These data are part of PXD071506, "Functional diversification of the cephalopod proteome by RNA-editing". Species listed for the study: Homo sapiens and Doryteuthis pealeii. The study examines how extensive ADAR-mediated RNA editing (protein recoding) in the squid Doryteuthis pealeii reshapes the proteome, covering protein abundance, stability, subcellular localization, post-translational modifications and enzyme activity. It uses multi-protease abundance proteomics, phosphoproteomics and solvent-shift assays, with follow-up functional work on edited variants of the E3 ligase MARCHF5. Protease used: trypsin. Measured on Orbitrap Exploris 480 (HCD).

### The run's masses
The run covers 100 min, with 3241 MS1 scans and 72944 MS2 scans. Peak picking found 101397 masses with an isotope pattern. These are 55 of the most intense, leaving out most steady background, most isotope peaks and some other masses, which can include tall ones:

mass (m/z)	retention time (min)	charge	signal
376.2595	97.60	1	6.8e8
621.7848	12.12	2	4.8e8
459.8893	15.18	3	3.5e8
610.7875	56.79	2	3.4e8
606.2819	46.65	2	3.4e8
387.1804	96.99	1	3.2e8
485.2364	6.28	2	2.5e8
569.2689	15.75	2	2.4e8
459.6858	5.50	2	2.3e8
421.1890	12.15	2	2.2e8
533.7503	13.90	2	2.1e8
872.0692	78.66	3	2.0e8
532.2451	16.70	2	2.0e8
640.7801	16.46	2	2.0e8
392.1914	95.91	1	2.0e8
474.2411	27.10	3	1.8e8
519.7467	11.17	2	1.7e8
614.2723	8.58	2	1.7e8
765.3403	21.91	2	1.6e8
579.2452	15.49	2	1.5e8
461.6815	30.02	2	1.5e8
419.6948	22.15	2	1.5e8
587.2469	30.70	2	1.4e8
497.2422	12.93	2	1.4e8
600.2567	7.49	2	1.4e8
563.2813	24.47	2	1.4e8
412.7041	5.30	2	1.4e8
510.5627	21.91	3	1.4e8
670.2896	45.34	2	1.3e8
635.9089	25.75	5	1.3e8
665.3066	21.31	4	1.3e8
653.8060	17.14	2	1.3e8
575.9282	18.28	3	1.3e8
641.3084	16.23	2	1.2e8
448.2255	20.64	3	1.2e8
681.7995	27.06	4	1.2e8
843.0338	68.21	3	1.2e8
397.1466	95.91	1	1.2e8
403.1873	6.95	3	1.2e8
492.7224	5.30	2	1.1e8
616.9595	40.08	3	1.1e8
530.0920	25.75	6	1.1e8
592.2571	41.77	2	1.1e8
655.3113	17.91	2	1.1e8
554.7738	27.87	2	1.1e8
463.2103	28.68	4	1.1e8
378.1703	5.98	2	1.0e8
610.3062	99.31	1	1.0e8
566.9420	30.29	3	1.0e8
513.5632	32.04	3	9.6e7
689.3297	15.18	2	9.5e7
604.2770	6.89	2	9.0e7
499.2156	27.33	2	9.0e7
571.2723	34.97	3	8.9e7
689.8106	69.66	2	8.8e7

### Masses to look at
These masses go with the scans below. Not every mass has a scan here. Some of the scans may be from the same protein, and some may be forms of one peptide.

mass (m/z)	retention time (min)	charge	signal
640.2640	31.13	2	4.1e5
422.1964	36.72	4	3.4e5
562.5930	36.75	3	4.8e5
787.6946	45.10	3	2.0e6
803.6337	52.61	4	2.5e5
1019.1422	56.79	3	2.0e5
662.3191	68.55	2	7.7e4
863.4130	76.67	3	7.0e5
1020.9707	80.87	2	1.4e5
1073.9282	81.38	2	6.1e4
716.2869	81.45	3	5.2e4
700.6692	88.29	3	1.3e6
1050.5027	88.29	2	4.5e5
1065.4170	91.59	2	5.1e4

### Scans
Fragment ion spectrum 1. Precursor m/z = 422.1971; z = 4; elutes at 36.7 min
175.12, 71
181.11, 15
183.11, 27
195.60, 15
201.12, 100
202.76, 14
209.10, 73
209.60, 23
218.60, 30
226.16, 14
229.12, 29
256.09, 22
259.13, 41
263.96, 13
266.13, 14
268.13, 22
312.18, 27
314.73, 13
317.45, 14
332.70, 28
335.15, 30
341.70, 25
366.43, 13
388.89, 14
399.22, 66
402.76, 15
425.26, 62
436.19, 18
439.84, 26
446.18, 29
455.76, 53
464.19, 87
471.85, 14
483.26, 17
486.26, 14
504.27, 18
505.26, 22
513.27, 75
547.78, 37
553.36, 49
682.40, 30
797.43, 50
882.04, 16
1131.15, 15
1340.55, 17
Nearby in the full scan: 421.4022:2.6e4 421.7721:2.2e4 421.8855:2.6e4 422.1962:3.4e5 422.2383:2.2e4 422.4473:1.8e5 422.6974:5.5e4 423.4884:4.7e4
Peptide: HAGS(ph)EVDLDEKLHR
Estimated confidence: 99%
Protein: Anion exchange protein (A4K8Z5, Doryteuthis pealeii)
Annotated peaks: 175.12 is y1 | 312.18 is y2 | 425.26 is y3 | 553.36 is y4 | 682.40 is y5 | 341.70 is y5^2 | 797.43 is y6 | 399.22 is y6^2 | 455.76 is y7^2 | 513.27 is y8^2 | 209.10 is b2 | 266.13 is b3 | 332.70 is y5-H2O^2 | 504.27 is y8-H2O^2 | 335.15 is b4-H3PO4 | 464.19 is b5-H3PO4 | 181.11 is a2 | 201.12 is internal EV-CO | 229.12 is internal EV | 486.26 is internal LDEK

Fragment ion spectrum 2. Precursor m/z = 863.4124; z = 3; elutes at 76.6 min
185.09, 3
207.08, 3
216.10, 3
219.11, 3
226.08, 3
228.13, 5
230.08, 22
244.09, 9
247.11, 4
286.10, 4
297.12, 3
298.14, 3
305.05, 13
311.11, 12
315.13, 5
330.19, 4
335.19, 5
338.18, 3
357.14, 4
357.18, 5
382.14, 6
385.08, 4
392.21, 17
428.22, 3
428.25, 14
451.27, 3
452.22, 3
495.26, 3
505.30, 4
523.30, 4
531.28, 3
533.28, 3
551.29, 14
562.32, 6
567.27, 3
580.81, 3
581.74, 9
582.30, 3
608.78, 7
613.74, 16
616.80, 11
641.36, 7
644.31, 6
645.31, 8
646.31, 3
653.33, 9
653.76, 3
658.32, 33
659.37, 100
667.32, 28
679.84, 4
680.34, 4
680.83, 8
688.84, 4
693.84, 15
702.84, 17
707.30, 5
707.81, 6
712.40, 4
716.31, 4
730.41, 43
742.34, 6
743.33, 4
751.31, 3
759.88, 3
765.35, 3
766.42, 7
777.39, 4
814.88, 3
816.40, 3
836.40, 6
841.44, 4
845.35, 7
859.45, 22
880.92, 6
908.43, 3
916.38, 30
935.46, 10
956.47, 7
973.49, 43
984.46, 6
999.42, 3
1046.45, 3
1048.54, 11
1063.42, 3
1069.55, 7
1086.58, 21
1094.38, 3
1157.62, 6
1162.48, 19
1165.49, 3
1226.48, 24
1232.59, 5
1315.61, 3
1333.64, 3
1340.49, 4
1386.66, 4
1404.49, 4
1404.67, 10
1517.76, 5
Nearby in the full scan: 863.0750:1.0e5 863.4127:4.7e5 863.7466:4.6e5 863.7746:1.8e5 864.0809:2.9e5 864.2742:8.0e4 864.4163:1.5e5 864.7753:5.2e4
Peptide: VGLGSHPESALS(ph)DTALNEAPGLGSTK
Estimated confidence: 99%
Protein: Anion exchange protein (A4K8Z5, Doryteuthis pealeii)
Annotated peaks: 335.19 is y3 | 392.21 is y4 | 505.30 is y5 | 562.32 is y6 | 659.37 is y7 | 330.19 is y7^2 | 730.41 is y8 | 859.45 is y9 | 973.49 is y10 | 1086.58 is y11 | 1157.62 is y12 | 551.29 is b6 | 777.39 is b8 | 935.46 is b10 | 1048.54 is b11 | 716.31 is b14^2 | 641.36 is y7-H2O | 712.40 is y8-H2O | 841.44 is y9-H2O | 956.47 is y10-NH3 | 1069.55 is y11-NH3 | 533.28 is b6-H2O | 1232.59 is b13-H3PO4 | 616.80 is b13-H3PO4^2 | 1333.64 is b14-H3PO4 | 667.32 is b14-H3PO4^2 | 707.30 is b14-H2O^2 | 1404.67 is b15-H3PO4 | 702.84 is b15-H3PO4^2 | 1517.76 is b16-H3PO4 | 816.40 is b17-H3PO4^2 | 880.92 is b18-H3PO4^2 | 523.30 is a6 | 216.10 is internal NE-CO | 226.08 is internal NE-H2O | 228.13 is internal LN | 244.09 is internal NE | 297.12 is internal NEA-H2O | 298.14 is internal EAP | 315.13 is internal NEA | 357.18 is internal LNE | 428.22 is internal ALNE | 707.81 is b14-H2O^2 M+1

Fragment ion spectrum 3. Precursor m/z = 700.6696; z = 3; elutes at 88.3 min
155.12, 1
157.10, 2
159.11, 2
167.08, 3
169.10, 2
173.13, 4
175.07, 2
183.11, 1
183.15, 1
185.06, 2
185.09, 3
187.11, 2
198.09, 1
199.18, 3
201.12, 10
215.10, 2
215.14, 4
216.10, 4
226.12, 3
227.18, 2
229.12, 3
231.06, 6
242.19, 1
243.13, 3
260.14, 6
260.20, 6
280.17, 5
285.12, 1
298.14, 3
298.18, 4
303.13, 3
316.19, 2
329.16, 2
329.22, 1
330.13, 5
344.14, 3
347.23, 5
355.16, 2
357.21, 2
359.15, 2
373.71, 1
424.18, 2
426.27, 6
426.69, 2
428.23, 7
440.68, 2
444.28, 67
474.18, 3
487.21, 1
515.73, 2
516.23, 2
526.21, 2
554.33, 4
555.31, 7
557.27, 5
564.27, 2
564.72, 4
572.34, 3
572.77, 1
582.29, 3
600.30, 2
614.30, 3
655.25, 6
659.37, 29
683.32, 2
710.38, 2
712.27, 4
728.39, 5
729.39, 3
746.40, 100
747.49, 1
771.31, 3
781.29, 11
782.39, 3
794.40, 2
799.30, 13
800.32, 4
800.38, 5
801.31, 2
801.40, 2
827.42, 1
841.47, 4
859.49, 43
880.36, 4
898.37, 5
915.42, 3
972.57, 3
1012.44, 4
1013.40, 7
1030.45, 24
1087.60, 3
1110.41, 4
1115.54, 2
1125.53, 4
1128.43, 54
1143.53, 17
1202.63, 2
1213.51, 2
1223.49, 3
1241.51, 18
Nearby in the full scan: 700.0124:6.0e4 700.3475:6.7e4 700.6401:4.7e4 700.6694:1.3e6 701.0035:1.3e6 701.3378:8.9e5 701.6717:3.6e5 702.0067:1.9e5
Peptide: KMS(ph)VEGSVDDLLSSQPSLK
Estimated confidence: 99%
Protein: Anion exchange protein (A4K8Z5, Doryteuthis pealeii)
Annotated peaks: 260.20 is y2 | 347.23 is y3 | 444.28 is y4 | 572.34 is y5 | 659.37 is y6 | 746.40 is y7 | 373.71 is y7^2 | 859.49 is y8 | 972.57 is y9 | 1087.60 is y10 | 1202.63 is y11 | 260.14 is b2 | 526.21 is b4 | 655.25 is b5 | 712.27 is b6 | 799.30 is b7 | 898.37 is b8 | 1013.40 is b9 | 1128.43 is b10 | 564.72 is b10^2 | 1241.51 is b11 | 242.19 is y2-H2O | 329.22 is y3-H2O | 426.27 is y4-H2O | 554.33 is y5-H2O | 555.31 is y5-NH3 | 728.39 is y7-H2O | 841.47 is y8-H2O | 329.16 is b3-H3PO4 | 428.23 is b4-H3PO4 | 557.27 is b5-H3PO4 | 614.30 is b6-H3PO4 | 781.29 is b7-H2O | 880.36 is b8-H2O | 440.68 is b8-H2O^2 | 915.42 is b9-H3PO4 | 1030.45 is b10-H3PO4 | 1110.41 is b10-H2O | 515.73 is b10-H3PO4^2 | 1143.53 is b11-H3PO4 | 1223.49 is b11-H2O | 771.31 is a7 | 1213.51 is a11 | 157.10 is internal PS-CO | 159.11 is internal SV-CO | 167.08 is internal PS-H2O | 169.10 is internal SV-H2O | 173.13 is internal LS-CO | 175.07 is internal SS | 183.11 is internal LS-H2O | 185.09 is internal PS | 187.11 is internal SV | 198.09 is internal SQ-H2O | 199.18 is internal LL-CO | 201.12 is internal LS | 215.10 is internal VD | 216.10 is internal SQ | 226.12 is internal QP | 227.18 is internal LL | 229.12 is internal VE | 231.06 is internal DD | 280.17 is internal PSL-H2O | 285.12 is internal SSQ-H2O | 298.18 is internal PSL | 303.13 is internal SSQ | 330.13 is internal VDD | 344.14 is internal DDL | 359.15 is internal GSVD | 516.23 is b10-H3PO4^2 M+1

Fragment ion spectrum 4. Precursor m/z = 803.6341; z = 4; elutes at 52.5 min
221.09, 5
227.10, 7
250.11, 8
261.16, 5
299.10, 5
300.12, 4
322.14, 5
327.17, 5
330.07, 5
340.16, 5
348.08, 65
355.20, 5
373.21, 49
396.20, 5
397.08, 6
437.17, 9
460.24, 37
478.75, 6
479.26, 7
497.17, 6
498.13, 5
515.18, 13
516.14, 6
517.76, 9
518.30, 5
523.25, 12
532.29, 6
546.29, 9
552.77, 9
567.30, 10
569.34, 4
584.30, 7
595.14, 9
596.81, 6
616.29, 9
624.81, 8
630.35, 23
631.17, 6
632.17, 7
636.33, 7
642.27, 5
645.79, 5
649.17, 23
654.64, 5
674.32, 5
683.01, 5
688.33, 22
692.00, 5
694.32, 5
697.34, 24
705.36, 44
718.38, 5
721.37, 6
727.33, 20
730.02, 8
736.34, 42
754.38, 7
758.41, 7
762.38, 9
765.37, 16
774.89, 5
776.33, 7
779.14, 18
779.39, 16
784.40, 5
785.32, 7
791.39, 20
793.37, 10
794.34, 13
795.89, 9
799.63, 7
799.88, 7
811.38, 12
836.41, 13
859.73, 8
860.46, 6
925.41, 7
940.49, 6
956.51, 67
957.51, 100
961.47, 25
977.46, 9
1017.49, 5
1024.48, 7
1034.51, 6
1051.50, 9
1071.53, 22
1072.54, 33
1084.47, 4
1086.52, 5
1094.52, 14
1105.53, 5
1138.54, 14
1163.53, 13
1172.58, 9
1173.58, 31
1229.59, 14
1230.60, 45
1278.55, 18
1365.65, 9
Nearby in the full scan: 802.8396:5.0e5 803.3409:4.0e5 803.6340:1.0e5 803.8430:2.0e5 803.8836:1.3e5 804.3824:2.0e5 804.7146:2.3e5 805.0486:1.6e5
Peptide: RSSS(ph)IVTNVHEPPHPQNLSSQAEISSSSR
Estimated confidence: 30%
Other candidates: RSSSIVT(ph)NVHEPPHPQNLSSQAEISSSSR (confidence 25%); RSS(ph)SIVTNVHEPPHPQNLSSQAEISSSSR (confidence 20%); RS(ph)SSIVTNVHEPPHPQNLSSQAEISSSSR (confidence 20%)
The peaks do not settle the modification site.
Protein: Anion exchange protein (A4K8Z5, Doryteuthis pealeii)
Annotated peaks for the first candidate: 523.25 is y5 | 636.33 is y6 | 765.37 is y7 | 836.41 is y8 | 1051.50 is y10 | 1138.54 is y11 | 1365.65 is y13 | 795.89 is y15^2 | 961.47 is y18^2 | 1094.52 is y20^2 | 730.02 is y20^3 | 811.38 is b7 | 925.41 is b8 | 1024.48 is b9 | 645.79 is b11^2 | 694.32 is b12^2 | 616.29 is b16^3 | 692.00 is b18^3 | 1017.49 is y19-NH3^2 | 793.37 is b7-H2O | 794.34 is b7-NH3 | 532.29 is b10-H3PO4^2 | 596.81 is b11-H3PO4^2 | 762.38 is b14-H3PO4^2 | 779.14 is precursor-H3PO4^4 | 779.39 is precursor-H3PO4^4 M+1

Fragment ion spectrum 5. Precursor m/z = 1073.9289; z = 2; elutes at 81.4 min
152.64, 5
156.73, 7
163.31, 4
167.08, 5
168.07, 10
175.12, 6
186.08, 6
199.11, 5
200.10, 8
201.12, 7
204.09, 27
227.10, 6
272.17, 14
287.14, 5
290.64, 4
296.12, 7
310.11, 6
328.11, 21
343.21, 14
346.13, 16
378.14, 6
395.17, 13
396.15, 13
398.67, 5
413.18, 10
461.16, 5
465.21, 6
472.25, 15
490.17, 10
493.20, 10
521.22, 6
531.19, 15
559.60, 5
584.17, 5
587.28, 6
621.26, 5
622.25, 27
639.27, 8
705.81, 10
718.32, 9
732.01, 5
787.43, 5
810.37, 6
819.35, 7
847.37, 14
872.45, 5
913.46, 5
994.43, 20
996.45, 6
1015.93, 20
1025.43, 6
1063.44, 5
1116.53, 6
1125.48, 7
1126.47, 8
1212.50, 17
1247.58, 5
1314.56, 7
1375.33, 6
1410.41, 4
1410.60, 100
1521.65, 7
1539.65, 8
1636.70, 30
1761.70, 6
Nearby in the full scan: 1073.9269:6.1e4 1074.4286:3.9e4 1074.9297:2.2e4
Peptide: QASGS(ph)PEPTSMFEMDEAPR
Estimated confidence: 95%
Protein: Anion exchange protein (A4K8Z5, Doryteuthis pealeii)
Annotated peaks: 175.12 is y1 | 272.17 is y2 | 343.21 is y3 | 472.25 is y4 | 587.28 is y5 | 718.32 is y6 | 847.37 is y7 | 994.43 is y8 | 1125.48 is y9 | 1212.50 is y10 | 1410.60 is y12 | 705.81 is y12^2 | 1539.65 is y13 | 1636.70 is y14 | 200.10 is b2 | 287.14 is b3 | 1521.65 is y13-H2O | 413.18 is b5-H3PO4 | 639.27 is b7-H3PO4 | 199.11 is internal PT | 227.10 is internal PE

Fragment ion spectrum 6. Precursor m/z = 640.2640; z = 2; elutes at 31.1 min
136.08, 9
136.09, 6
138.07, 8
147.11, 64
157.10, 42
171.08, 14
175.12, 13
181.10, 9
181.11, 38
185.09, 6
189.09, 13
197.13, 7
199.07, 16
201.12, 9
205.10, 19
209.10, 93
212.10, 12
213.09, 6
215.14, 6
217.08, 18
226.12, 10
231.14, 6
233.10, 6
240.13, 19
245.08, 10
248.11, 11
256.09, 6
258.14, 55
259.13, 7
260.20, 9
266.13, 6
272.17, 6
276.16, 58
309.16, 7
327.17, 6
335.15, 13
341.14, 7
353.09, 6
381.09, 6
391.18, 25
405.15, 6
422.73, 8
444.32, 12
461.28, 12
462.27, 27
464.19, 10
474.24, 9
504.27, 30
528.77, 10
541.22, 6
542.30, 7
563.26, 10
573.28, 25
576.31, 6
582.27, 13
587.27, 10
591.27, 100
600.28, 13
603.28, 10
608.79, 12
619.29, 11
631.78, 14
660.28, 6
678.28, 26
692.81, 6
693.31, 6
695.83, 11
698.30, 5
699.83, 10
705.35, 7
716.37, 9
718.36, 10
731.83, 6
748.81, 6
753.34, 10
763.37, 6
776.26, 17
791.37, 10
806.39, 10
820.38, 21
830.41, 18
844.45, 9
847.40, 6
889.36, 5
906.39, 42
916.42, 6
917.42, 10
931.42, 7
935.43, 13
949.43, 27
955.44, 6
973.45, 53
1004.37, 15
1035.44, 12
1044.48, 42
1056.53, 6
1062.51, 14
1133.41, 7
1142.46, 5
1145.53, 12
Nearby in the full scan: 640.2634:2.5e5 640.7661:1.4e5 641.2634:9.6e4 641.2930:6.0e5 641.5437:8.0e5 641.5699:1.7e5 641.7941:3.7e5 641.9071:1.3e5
Relative to scan 1, the neutral mass is about 406.25 Da lighter. Recurring here: that scan's b2 and b3. Moved by the same mass: scan 1's y4 to 147.11 (y1 here), y5 to 276.16 (y2 here), y6 to 391.18 (y3 here).
Peptide: HAGS(ph)EVDLDEK
Estimated confidence: 99%
Protein: Anion exchange protein (A4K8Z5, Doryteuthis pealeii)
Annotated peaks: 147.11 is y1 | 276.16 is y2 | 391.18 is y3 | 504.27 is y4 | 619.29 is y5 | 718.36 is y6 | 847.40 is y7 | 1142.46 is y10 | 209.10 is b2 | 266.13 is b3 | 776.26 is b7 | 1004.37 is b9 | 1133.41 is b10 | 258.14 is y2-H2O | 259.13 is y2-NH3 | 916.42 is y8-H3PO4 | 973.45 is y9-H3PO4 | 1044.48 is y10-H3PO4 | 248.11 is b3-H2O | 335.15 is b4-H3PO4 | 464.19 is b5-H3PO4 | 563.26 is b6-H3PO4 | 678.28 is b7-H3PO4 | 791.37 is b8-H3PO4 | 906.39 is b9-H3PO4 | 1035.44 is b10-H3PO4 | 181.11 is a2 | 591.27 is precursor-H3PO4^2 | 217.08 is internal DE-CO | 245.08 is internal DE

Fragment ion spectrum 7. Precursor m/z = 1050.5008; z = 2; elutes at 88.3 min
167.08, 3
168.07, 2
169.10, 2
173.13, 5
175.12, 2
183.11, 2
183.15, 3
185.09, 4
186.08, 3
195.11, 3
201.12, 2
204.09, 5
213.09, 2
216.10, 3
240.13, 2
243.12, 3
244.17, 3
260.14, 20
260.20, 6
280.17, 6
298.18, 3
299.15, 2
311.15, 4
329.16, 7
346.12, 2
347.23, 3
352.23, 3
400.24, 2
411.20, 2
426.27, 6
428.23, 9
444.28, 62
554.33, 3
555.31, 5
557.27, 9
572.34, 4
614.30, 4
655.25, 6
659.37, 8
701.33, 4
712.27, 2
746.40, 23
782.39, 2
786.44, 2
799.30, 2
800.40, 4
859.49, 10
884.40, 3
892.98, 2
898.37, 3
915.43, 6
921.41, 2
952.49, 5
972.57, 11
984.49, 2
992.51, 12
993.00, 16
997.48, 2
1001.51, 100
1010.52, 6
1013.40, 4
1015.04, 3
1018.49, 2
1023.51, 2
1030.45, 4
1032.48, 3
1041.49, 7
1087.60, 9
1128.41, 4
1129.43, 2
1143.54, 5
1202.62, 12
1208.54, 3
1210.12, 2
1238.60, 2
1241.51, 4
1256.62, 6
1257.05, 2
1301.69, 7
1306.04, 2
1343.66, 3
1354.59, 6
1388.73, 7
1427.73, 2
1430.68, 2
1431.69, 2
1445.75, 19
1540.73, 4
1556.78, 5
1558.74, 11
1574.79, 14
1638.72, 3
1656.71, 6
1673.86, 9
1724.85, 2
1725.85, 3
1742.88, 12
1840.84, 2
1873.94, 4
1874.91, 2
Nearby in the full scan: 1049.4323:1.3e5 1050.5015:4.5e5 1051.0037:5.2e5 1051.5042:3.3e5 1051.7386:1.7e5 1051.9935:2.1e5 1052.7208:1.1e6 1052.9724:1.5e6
Same neutral mass as scan 3, in a different charge state and at about the same time. The peaks in common include that scan's y4, y5, y6, y7, y8, y9, y10 and y11.
Peptide: KMS(ph)VEGSVDDLLSSQPSLK
Estimated confidence: 99%
Protein: Anion exchange protein (A4K8Z5, Doryteuthis pealeii)
Annotated peaks: 260.20 is y2 | 347.23 is y3 | 444.28 is y4 | 572.34 is y5 | 659.37 is y6 | 746.40 is y7 | 859.49 is y8 | 972.57 is y9 | 1087.60 is y10 | 1202.62 is y11 | 1301.69 is y12 | 1388.73 is y13 | 1445.75 is y14 | 1574.79 is y15 | 1673.86 is y16 | 1840.84 is y17 | 260.14 is b2 | 655.25 is b5 | 712.27 is b6 | 799.30 is b7 | 898.37 is b8 | 1013.40 is b9 | 1241.51 is b11 | 1354.59 is b12 | 1656.71 is b15 | 426.27 is y4-H2O | 554.33 is y5-H2O | 555.31 is y5-NH3 | 1427.73 is y14-H2O | 1556.78 is y15-H2O | 1742.88 is y17-H3PO4 | 243.12 is b2-NH3 | 329.16 is b3-H3PO4 | 428.23 is b4-H3PO4 | 557.27 is b5-H3PO4 | 614.30 is b6-H3PO4 | 701.33 is b7-H3PO4 | 800.40 is b8-H3PO4 | 915.43 is b9-H3PO4 | 1030.45 is b10-H3PO4 | 1143.54 is b11-H3PO4 | 1256.62 is b12-H3PO4 | 1343.66 is b13-H3PO4 | 1430.68 is b14-H3PO4 | 1558.74 is b15-H3PO4 | 1638.72 is b15-H2O | 1001.51 is precursor-H3PO4^2 | 1041.49 is precursor-H2O^2 | 167.08 is internal PS-H2O | 173.13 is internal LS-CO | 183.11 is internal LS-H2O | 185.09 is internal PS | 201.12 is internal LS | 216.10 is internal SQ | 280.17 is internal PSL-H2O | 298.18 is internal PSL | 1431.69 is b14-H3PO4 M+1

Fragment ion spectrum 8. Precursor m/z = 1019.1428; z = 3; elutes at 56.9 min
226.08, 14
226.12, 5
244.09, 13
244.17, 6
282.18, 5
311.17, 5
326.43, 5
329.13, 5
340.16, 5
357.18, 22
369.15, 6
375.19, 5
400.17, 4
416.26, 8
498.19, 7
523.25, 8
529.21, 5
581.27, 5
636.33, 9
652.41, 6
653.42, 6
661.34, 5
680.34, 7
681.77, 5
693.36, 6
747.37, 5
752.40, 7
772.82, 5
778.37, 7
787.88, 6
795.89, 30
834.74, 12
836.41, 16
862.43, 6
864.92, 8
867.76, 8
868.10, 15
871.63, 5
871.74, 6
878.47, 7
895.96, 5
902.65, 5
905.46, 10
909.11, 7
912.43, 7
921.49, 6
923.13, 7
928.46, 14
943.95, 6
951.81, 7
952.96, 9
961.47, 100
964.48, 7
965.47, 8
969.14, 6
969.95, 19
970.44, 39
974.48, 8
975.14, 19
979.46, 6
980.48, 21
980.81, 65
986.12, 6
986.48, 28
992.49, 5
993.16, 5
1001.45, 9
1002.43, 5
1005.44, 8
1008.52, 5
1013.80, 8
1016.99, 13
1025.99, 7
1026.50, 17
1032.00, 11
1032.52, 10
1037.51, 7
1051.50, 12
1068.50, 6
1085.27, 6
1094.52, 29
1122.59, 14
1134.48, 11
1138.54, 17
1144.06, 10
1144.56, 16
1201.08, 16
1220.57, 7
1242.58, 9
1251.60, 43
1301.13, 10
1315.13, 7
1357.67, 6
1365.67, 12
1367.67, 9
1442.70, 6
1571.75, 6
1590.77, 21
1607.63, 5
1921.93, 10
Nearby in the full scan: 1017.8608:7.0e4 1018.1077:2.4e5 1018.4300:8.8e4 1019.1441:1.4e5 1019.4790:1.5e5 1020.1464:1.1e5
Peptide: S(ph)SSIVTNVHEPPHPQNLSSQAEISSSSR
Estimated confidence: 40%
Other candidates: SSSIVT(ph)NVHEPPHPQNLSSQAEISSSSR (confidence 20%); SSS(ph)IVTNVHEPPHPQNLSSQAEISSSSR (confidence 20%); SS(ph)SIVTNVHEPPHPQNLSSQAEISSSSR (confidence 15%)
The peaks do not settle the modification site.
Protein: Anion exchange protein (A4K8Z5, Doryteuthis pealeii)
Annotated peaks for the first candidate: 523.25 is y5 | 636.33 is y6 | 836.41 is y8 | 964.48 is y9 | 1051.50 is y10 | 1138.54 is y11 | 1251.60 is y12 | 1365.67 is y13 | 747.37 is y14^2 | 1590.77 is y15 | 795.89 is y15^2 | 1921.93 is y18 | 961.47 is y18^2 | 1025.99 is y19^2 | 1094.52 is y20^2 | 1144.06 is y21^2 | 1201.08 is y22^2 | 1301.13 is y24^2 | 1357.67 is y25^2 | 905.46 is y25^3 | 1005.44 is b9 | 1134.48 is b10 | 952.96 is y18-NH3^2 | 1016.99 is y19-H2O^2 | 1242.58 is y23-H2O^2 | 244.09 is b3-H3PO4 | 357.18 is b4-H3PO4 | 1367.67 is b13-H3PO4 | 986.48 is precursor-H3PO4^3 | 226.12 is internal PQ | 340.16 is internal PQN | 375.19 is internal ISSS | 965.47 is y9 M+1 | 1144.56 is y21^2 M+1

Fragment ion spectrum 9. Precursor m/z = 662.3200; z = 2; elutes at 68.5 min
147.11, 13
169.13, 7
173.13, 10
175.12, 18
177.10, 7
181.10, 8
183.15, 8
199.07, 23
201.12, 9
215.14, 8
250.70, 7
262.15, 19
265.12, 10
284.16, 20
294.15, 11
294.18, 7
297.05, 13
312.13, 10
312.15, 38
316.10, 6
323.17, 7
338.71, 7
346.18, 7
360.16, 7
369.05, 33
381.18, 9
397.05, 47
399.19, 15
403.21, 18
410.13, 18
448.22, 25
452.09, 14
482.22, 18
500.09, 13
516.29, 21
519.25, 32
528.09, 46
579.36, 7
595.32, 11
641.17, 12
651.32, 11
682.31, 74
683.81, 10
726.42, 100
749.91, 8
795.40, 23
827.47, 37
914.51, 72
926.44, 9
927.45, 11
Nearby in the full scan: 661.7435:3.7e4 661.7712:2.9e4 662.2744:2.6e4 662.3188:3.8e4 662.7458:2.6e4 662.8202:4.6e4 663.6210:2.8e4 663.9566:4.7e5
Peptide: S(ph)ELSTPILGGNR
Estimated confidence: 99%
Protein: Anion exchange protein (A4K8Z5, Doryteuthis pealeii)
Annotated peaks: 175.12 is y1 | 346.18 is y3 | 403.21 is y4 | 516.29 is y5 | 726.42 is y7 | 827.47 is y8 | 914.51 is y9 | 297.05 is b2 | 410.13 is b3 | 199.07 is b2-H3PO4 | 312.15 is b3-H3PO4 | 399.19 is b4-H3PO4

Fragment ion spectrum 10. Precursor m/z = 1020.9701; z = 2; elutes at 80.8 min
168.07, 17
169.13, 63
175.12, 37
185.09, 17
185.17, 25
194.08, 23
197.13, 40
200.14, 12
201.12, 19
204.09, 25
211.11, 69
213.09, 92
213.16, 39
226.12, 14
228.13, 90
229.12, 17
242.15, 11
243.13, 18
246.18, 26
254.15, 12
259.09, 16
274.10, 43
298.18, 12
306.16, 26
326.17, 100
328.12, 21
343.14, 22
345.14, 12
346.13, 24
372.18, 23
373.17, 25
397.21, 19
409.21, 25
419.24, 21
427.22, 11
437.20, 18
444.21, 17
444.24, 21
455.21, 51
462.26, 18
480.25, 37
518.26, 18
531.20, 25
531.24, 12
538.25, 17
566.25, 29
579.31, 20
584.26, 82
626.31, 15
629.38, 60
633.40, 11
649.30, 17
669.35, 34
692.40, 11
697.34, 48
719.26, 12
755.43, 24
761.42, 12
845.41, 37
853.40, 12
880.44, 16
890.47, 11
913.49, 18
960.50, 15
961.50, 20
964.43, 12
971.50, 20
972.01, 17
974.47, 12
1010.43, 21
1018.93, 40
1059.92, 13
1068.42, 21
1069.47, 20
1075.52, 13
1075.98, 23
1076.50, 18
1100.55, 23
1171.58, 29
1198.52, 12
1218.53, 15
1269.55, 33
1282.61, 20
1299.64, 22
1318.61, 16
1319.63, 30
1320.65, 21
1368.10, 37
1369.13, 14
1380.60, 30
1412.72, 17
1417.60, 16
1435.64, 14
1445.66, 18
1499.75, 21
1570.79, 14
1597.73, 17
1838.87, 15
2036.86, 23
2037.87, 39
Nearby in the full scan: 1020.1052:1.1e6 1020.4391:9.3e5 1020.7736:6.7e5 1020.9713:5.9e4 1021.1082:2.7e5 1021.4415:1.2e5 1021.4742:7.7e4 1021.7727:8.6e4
Peptide: SGEVASLQAESEGS(ph)PLLMR
Estimated confidence: 99%
Protein: Anion exchange protein (A4K8Z5, Doryteuthis pealeii)
Annotated peaks: 175.12 is y1 | 306.16 is y2 | 419.24 is y3 | 629.38 is y5 | 853.40 is y7 | 1069.47 is y9 | 1198.52 is y10 | 1269.55 is y11 | 1597.73 is y14 | 274.10 is b3 | 373.17 is b4 | 444.21 is b5 | 531.24 is b6 | 755.43 is y7-H3PO4 | 964.43 is y8-H2O | 971.50 is y9-H3PO4 | 1100.55 is y10-H3PO4 | 1171.58 is y11-H3PO4 | 1299.64 is y12-H3PO4 | 1380.60 is y12-NH3 | 1412.72 is y13-H3PO4 | 1499.75 is y14-H3PO4 | 1570.79 is y15-H3PO4 | 626.31 is b7-H2O | 328.12 is internal ESE-H2O | 346.13 is internal ESE

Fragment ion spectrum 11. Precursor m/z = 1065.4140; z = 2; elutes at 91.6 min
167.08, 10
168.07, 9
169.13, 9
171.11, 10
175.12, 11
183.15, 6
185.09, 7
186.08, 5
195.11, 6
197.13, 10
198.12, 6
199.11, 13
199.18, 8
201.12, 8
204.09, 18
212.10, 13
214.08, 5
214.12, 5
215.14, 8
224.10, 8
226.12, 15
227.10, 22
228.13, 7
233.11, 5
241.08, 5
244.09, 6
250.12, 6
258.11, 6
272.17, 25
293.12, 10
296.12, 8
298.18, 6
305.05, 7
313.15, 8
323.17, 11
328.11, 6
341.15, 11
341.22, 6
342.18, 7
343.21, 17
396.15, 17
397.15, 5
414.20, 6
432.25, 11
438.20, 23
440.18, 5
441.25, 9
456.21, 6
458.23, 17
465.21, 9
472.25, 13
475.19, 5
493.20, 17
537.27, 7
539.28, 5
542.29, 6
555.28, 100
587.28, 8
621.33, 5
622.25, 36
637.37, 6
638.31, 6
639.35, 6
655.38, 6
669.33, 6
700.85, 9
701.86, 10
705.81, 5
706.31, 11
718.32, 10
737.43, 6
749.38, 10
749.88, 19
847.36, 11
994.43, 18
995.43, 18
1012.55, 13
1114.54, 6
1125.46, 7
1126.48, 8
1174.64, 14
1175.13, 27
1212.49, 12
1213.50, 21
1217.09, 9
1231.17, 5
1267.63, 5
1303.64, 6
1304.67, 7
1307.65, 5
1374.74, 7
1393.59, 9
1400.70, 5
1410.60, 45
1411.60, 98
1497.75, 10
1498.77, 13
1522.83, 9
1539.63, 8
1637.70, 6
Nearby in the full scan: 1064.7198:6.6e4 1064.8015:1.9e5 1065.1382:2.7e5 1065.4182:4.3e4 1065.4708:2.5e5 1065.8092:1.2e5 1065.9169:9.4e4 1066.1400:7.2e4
Relative to scan 5, the neutral mass is about 17.03 Da lighter. Shared peaks include that scan's y6, y7, y8, y9, y10, y12, y12^2 and y13.
Peptide: (pyro)-QASGS(ph)PEPTSMFEMDEAPR
Estimated confidence: 95%
Protein: Anion exchange protein (A4K8Z5, Doryteuthis pealeii)
Annotated peaks: 175.12 is y1 | 272.17 is y2 | 343.21 is y3 | 472.25 is y4 | 587.28 is y5 | 718.32 is y6 | 847.36 is y7 | 994.43 is y8 | 1125.46 is y9 | 1212.49 is y10 | 1410.60 is y12 | 705.81 is y12^2 | 1539.63 is y13 | 1393.59 is y12-NH3 | 396.15 is b5-H3PO4 | 493.20 is b6-H3PO4 | 622.25 is b7-H3PO4 | 995.43 is y8 M+1

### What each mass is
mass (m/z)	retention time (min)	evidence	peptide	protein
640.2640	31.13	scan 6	HAGS(ph)EVDLDEK	Anion exchange protein (A4K8Z5)
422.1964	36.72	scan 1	HAGS(ph)EVDLDEKLHR	Anion exchange protein (A4K8Z5)
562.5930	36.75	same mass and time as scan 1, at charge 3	HAGS(ph)EVDLDEKLHR	Anion exchange protein (A4K8Z5)
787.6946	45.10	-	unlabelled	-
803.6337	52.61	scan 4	RSSS(ph)IVTNVHEPPHPQNLSSQAEISSSSR (site uncertain)	Anion exchange protein (A4K8Z5)
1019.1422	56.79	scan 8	S(ph)SSIVTNVHEPPHPQNLSSQAEISSSSR (site uncertain)	Anion exchange protein (A4K8Z5)
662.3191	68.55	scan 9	S(ph)ELSTPILGGNR	Anion exchange protein (A4K8Z5)
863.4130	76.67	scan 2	VGLGSHPESALS(ph)DTALNEAPGLGSTK	Anion exchange protein (A4K8Z5)
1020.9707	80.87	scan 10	SGEVASLQAESEGS(ph)PLLMR	Anion exchange protein (A4K8Z5)
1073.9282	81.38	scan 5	QASGS(ph)PEPTSMFEMDEAPR	Anion exchange protein (A4K8Z5)
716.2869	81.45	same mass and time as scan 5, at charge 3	QASGS(ph)PEPTSMFEMDEAPR	Anion exchange protein (A4K8Z5)
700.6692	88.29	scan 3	KMS(ph)VEGSVDDLLSSQPSLK	Anion exchange protein (A4K8Z5)
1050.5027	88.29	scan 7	KMS(ph)VEGSVDDLLSSQPSLK	Anion exchange protein (A4K8Z5)
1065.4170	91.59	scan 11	(pyro)-QASGS(ph)PEPTSMFEMDEAPR	Anion exchange protein (A4K8Z5)

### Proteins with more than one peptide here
- Scans 1, 2, 3, 4, 5, 6, 7, 8, 9, 10 and 11: 9 peptides of Anion exchange protein (A4K8Z5, Doryteuthis pealeii). These scans cover residues 15-40, 215-233, 254-272, 281-299, 397-410, 621-632 and 669-697 of its 1481 residues.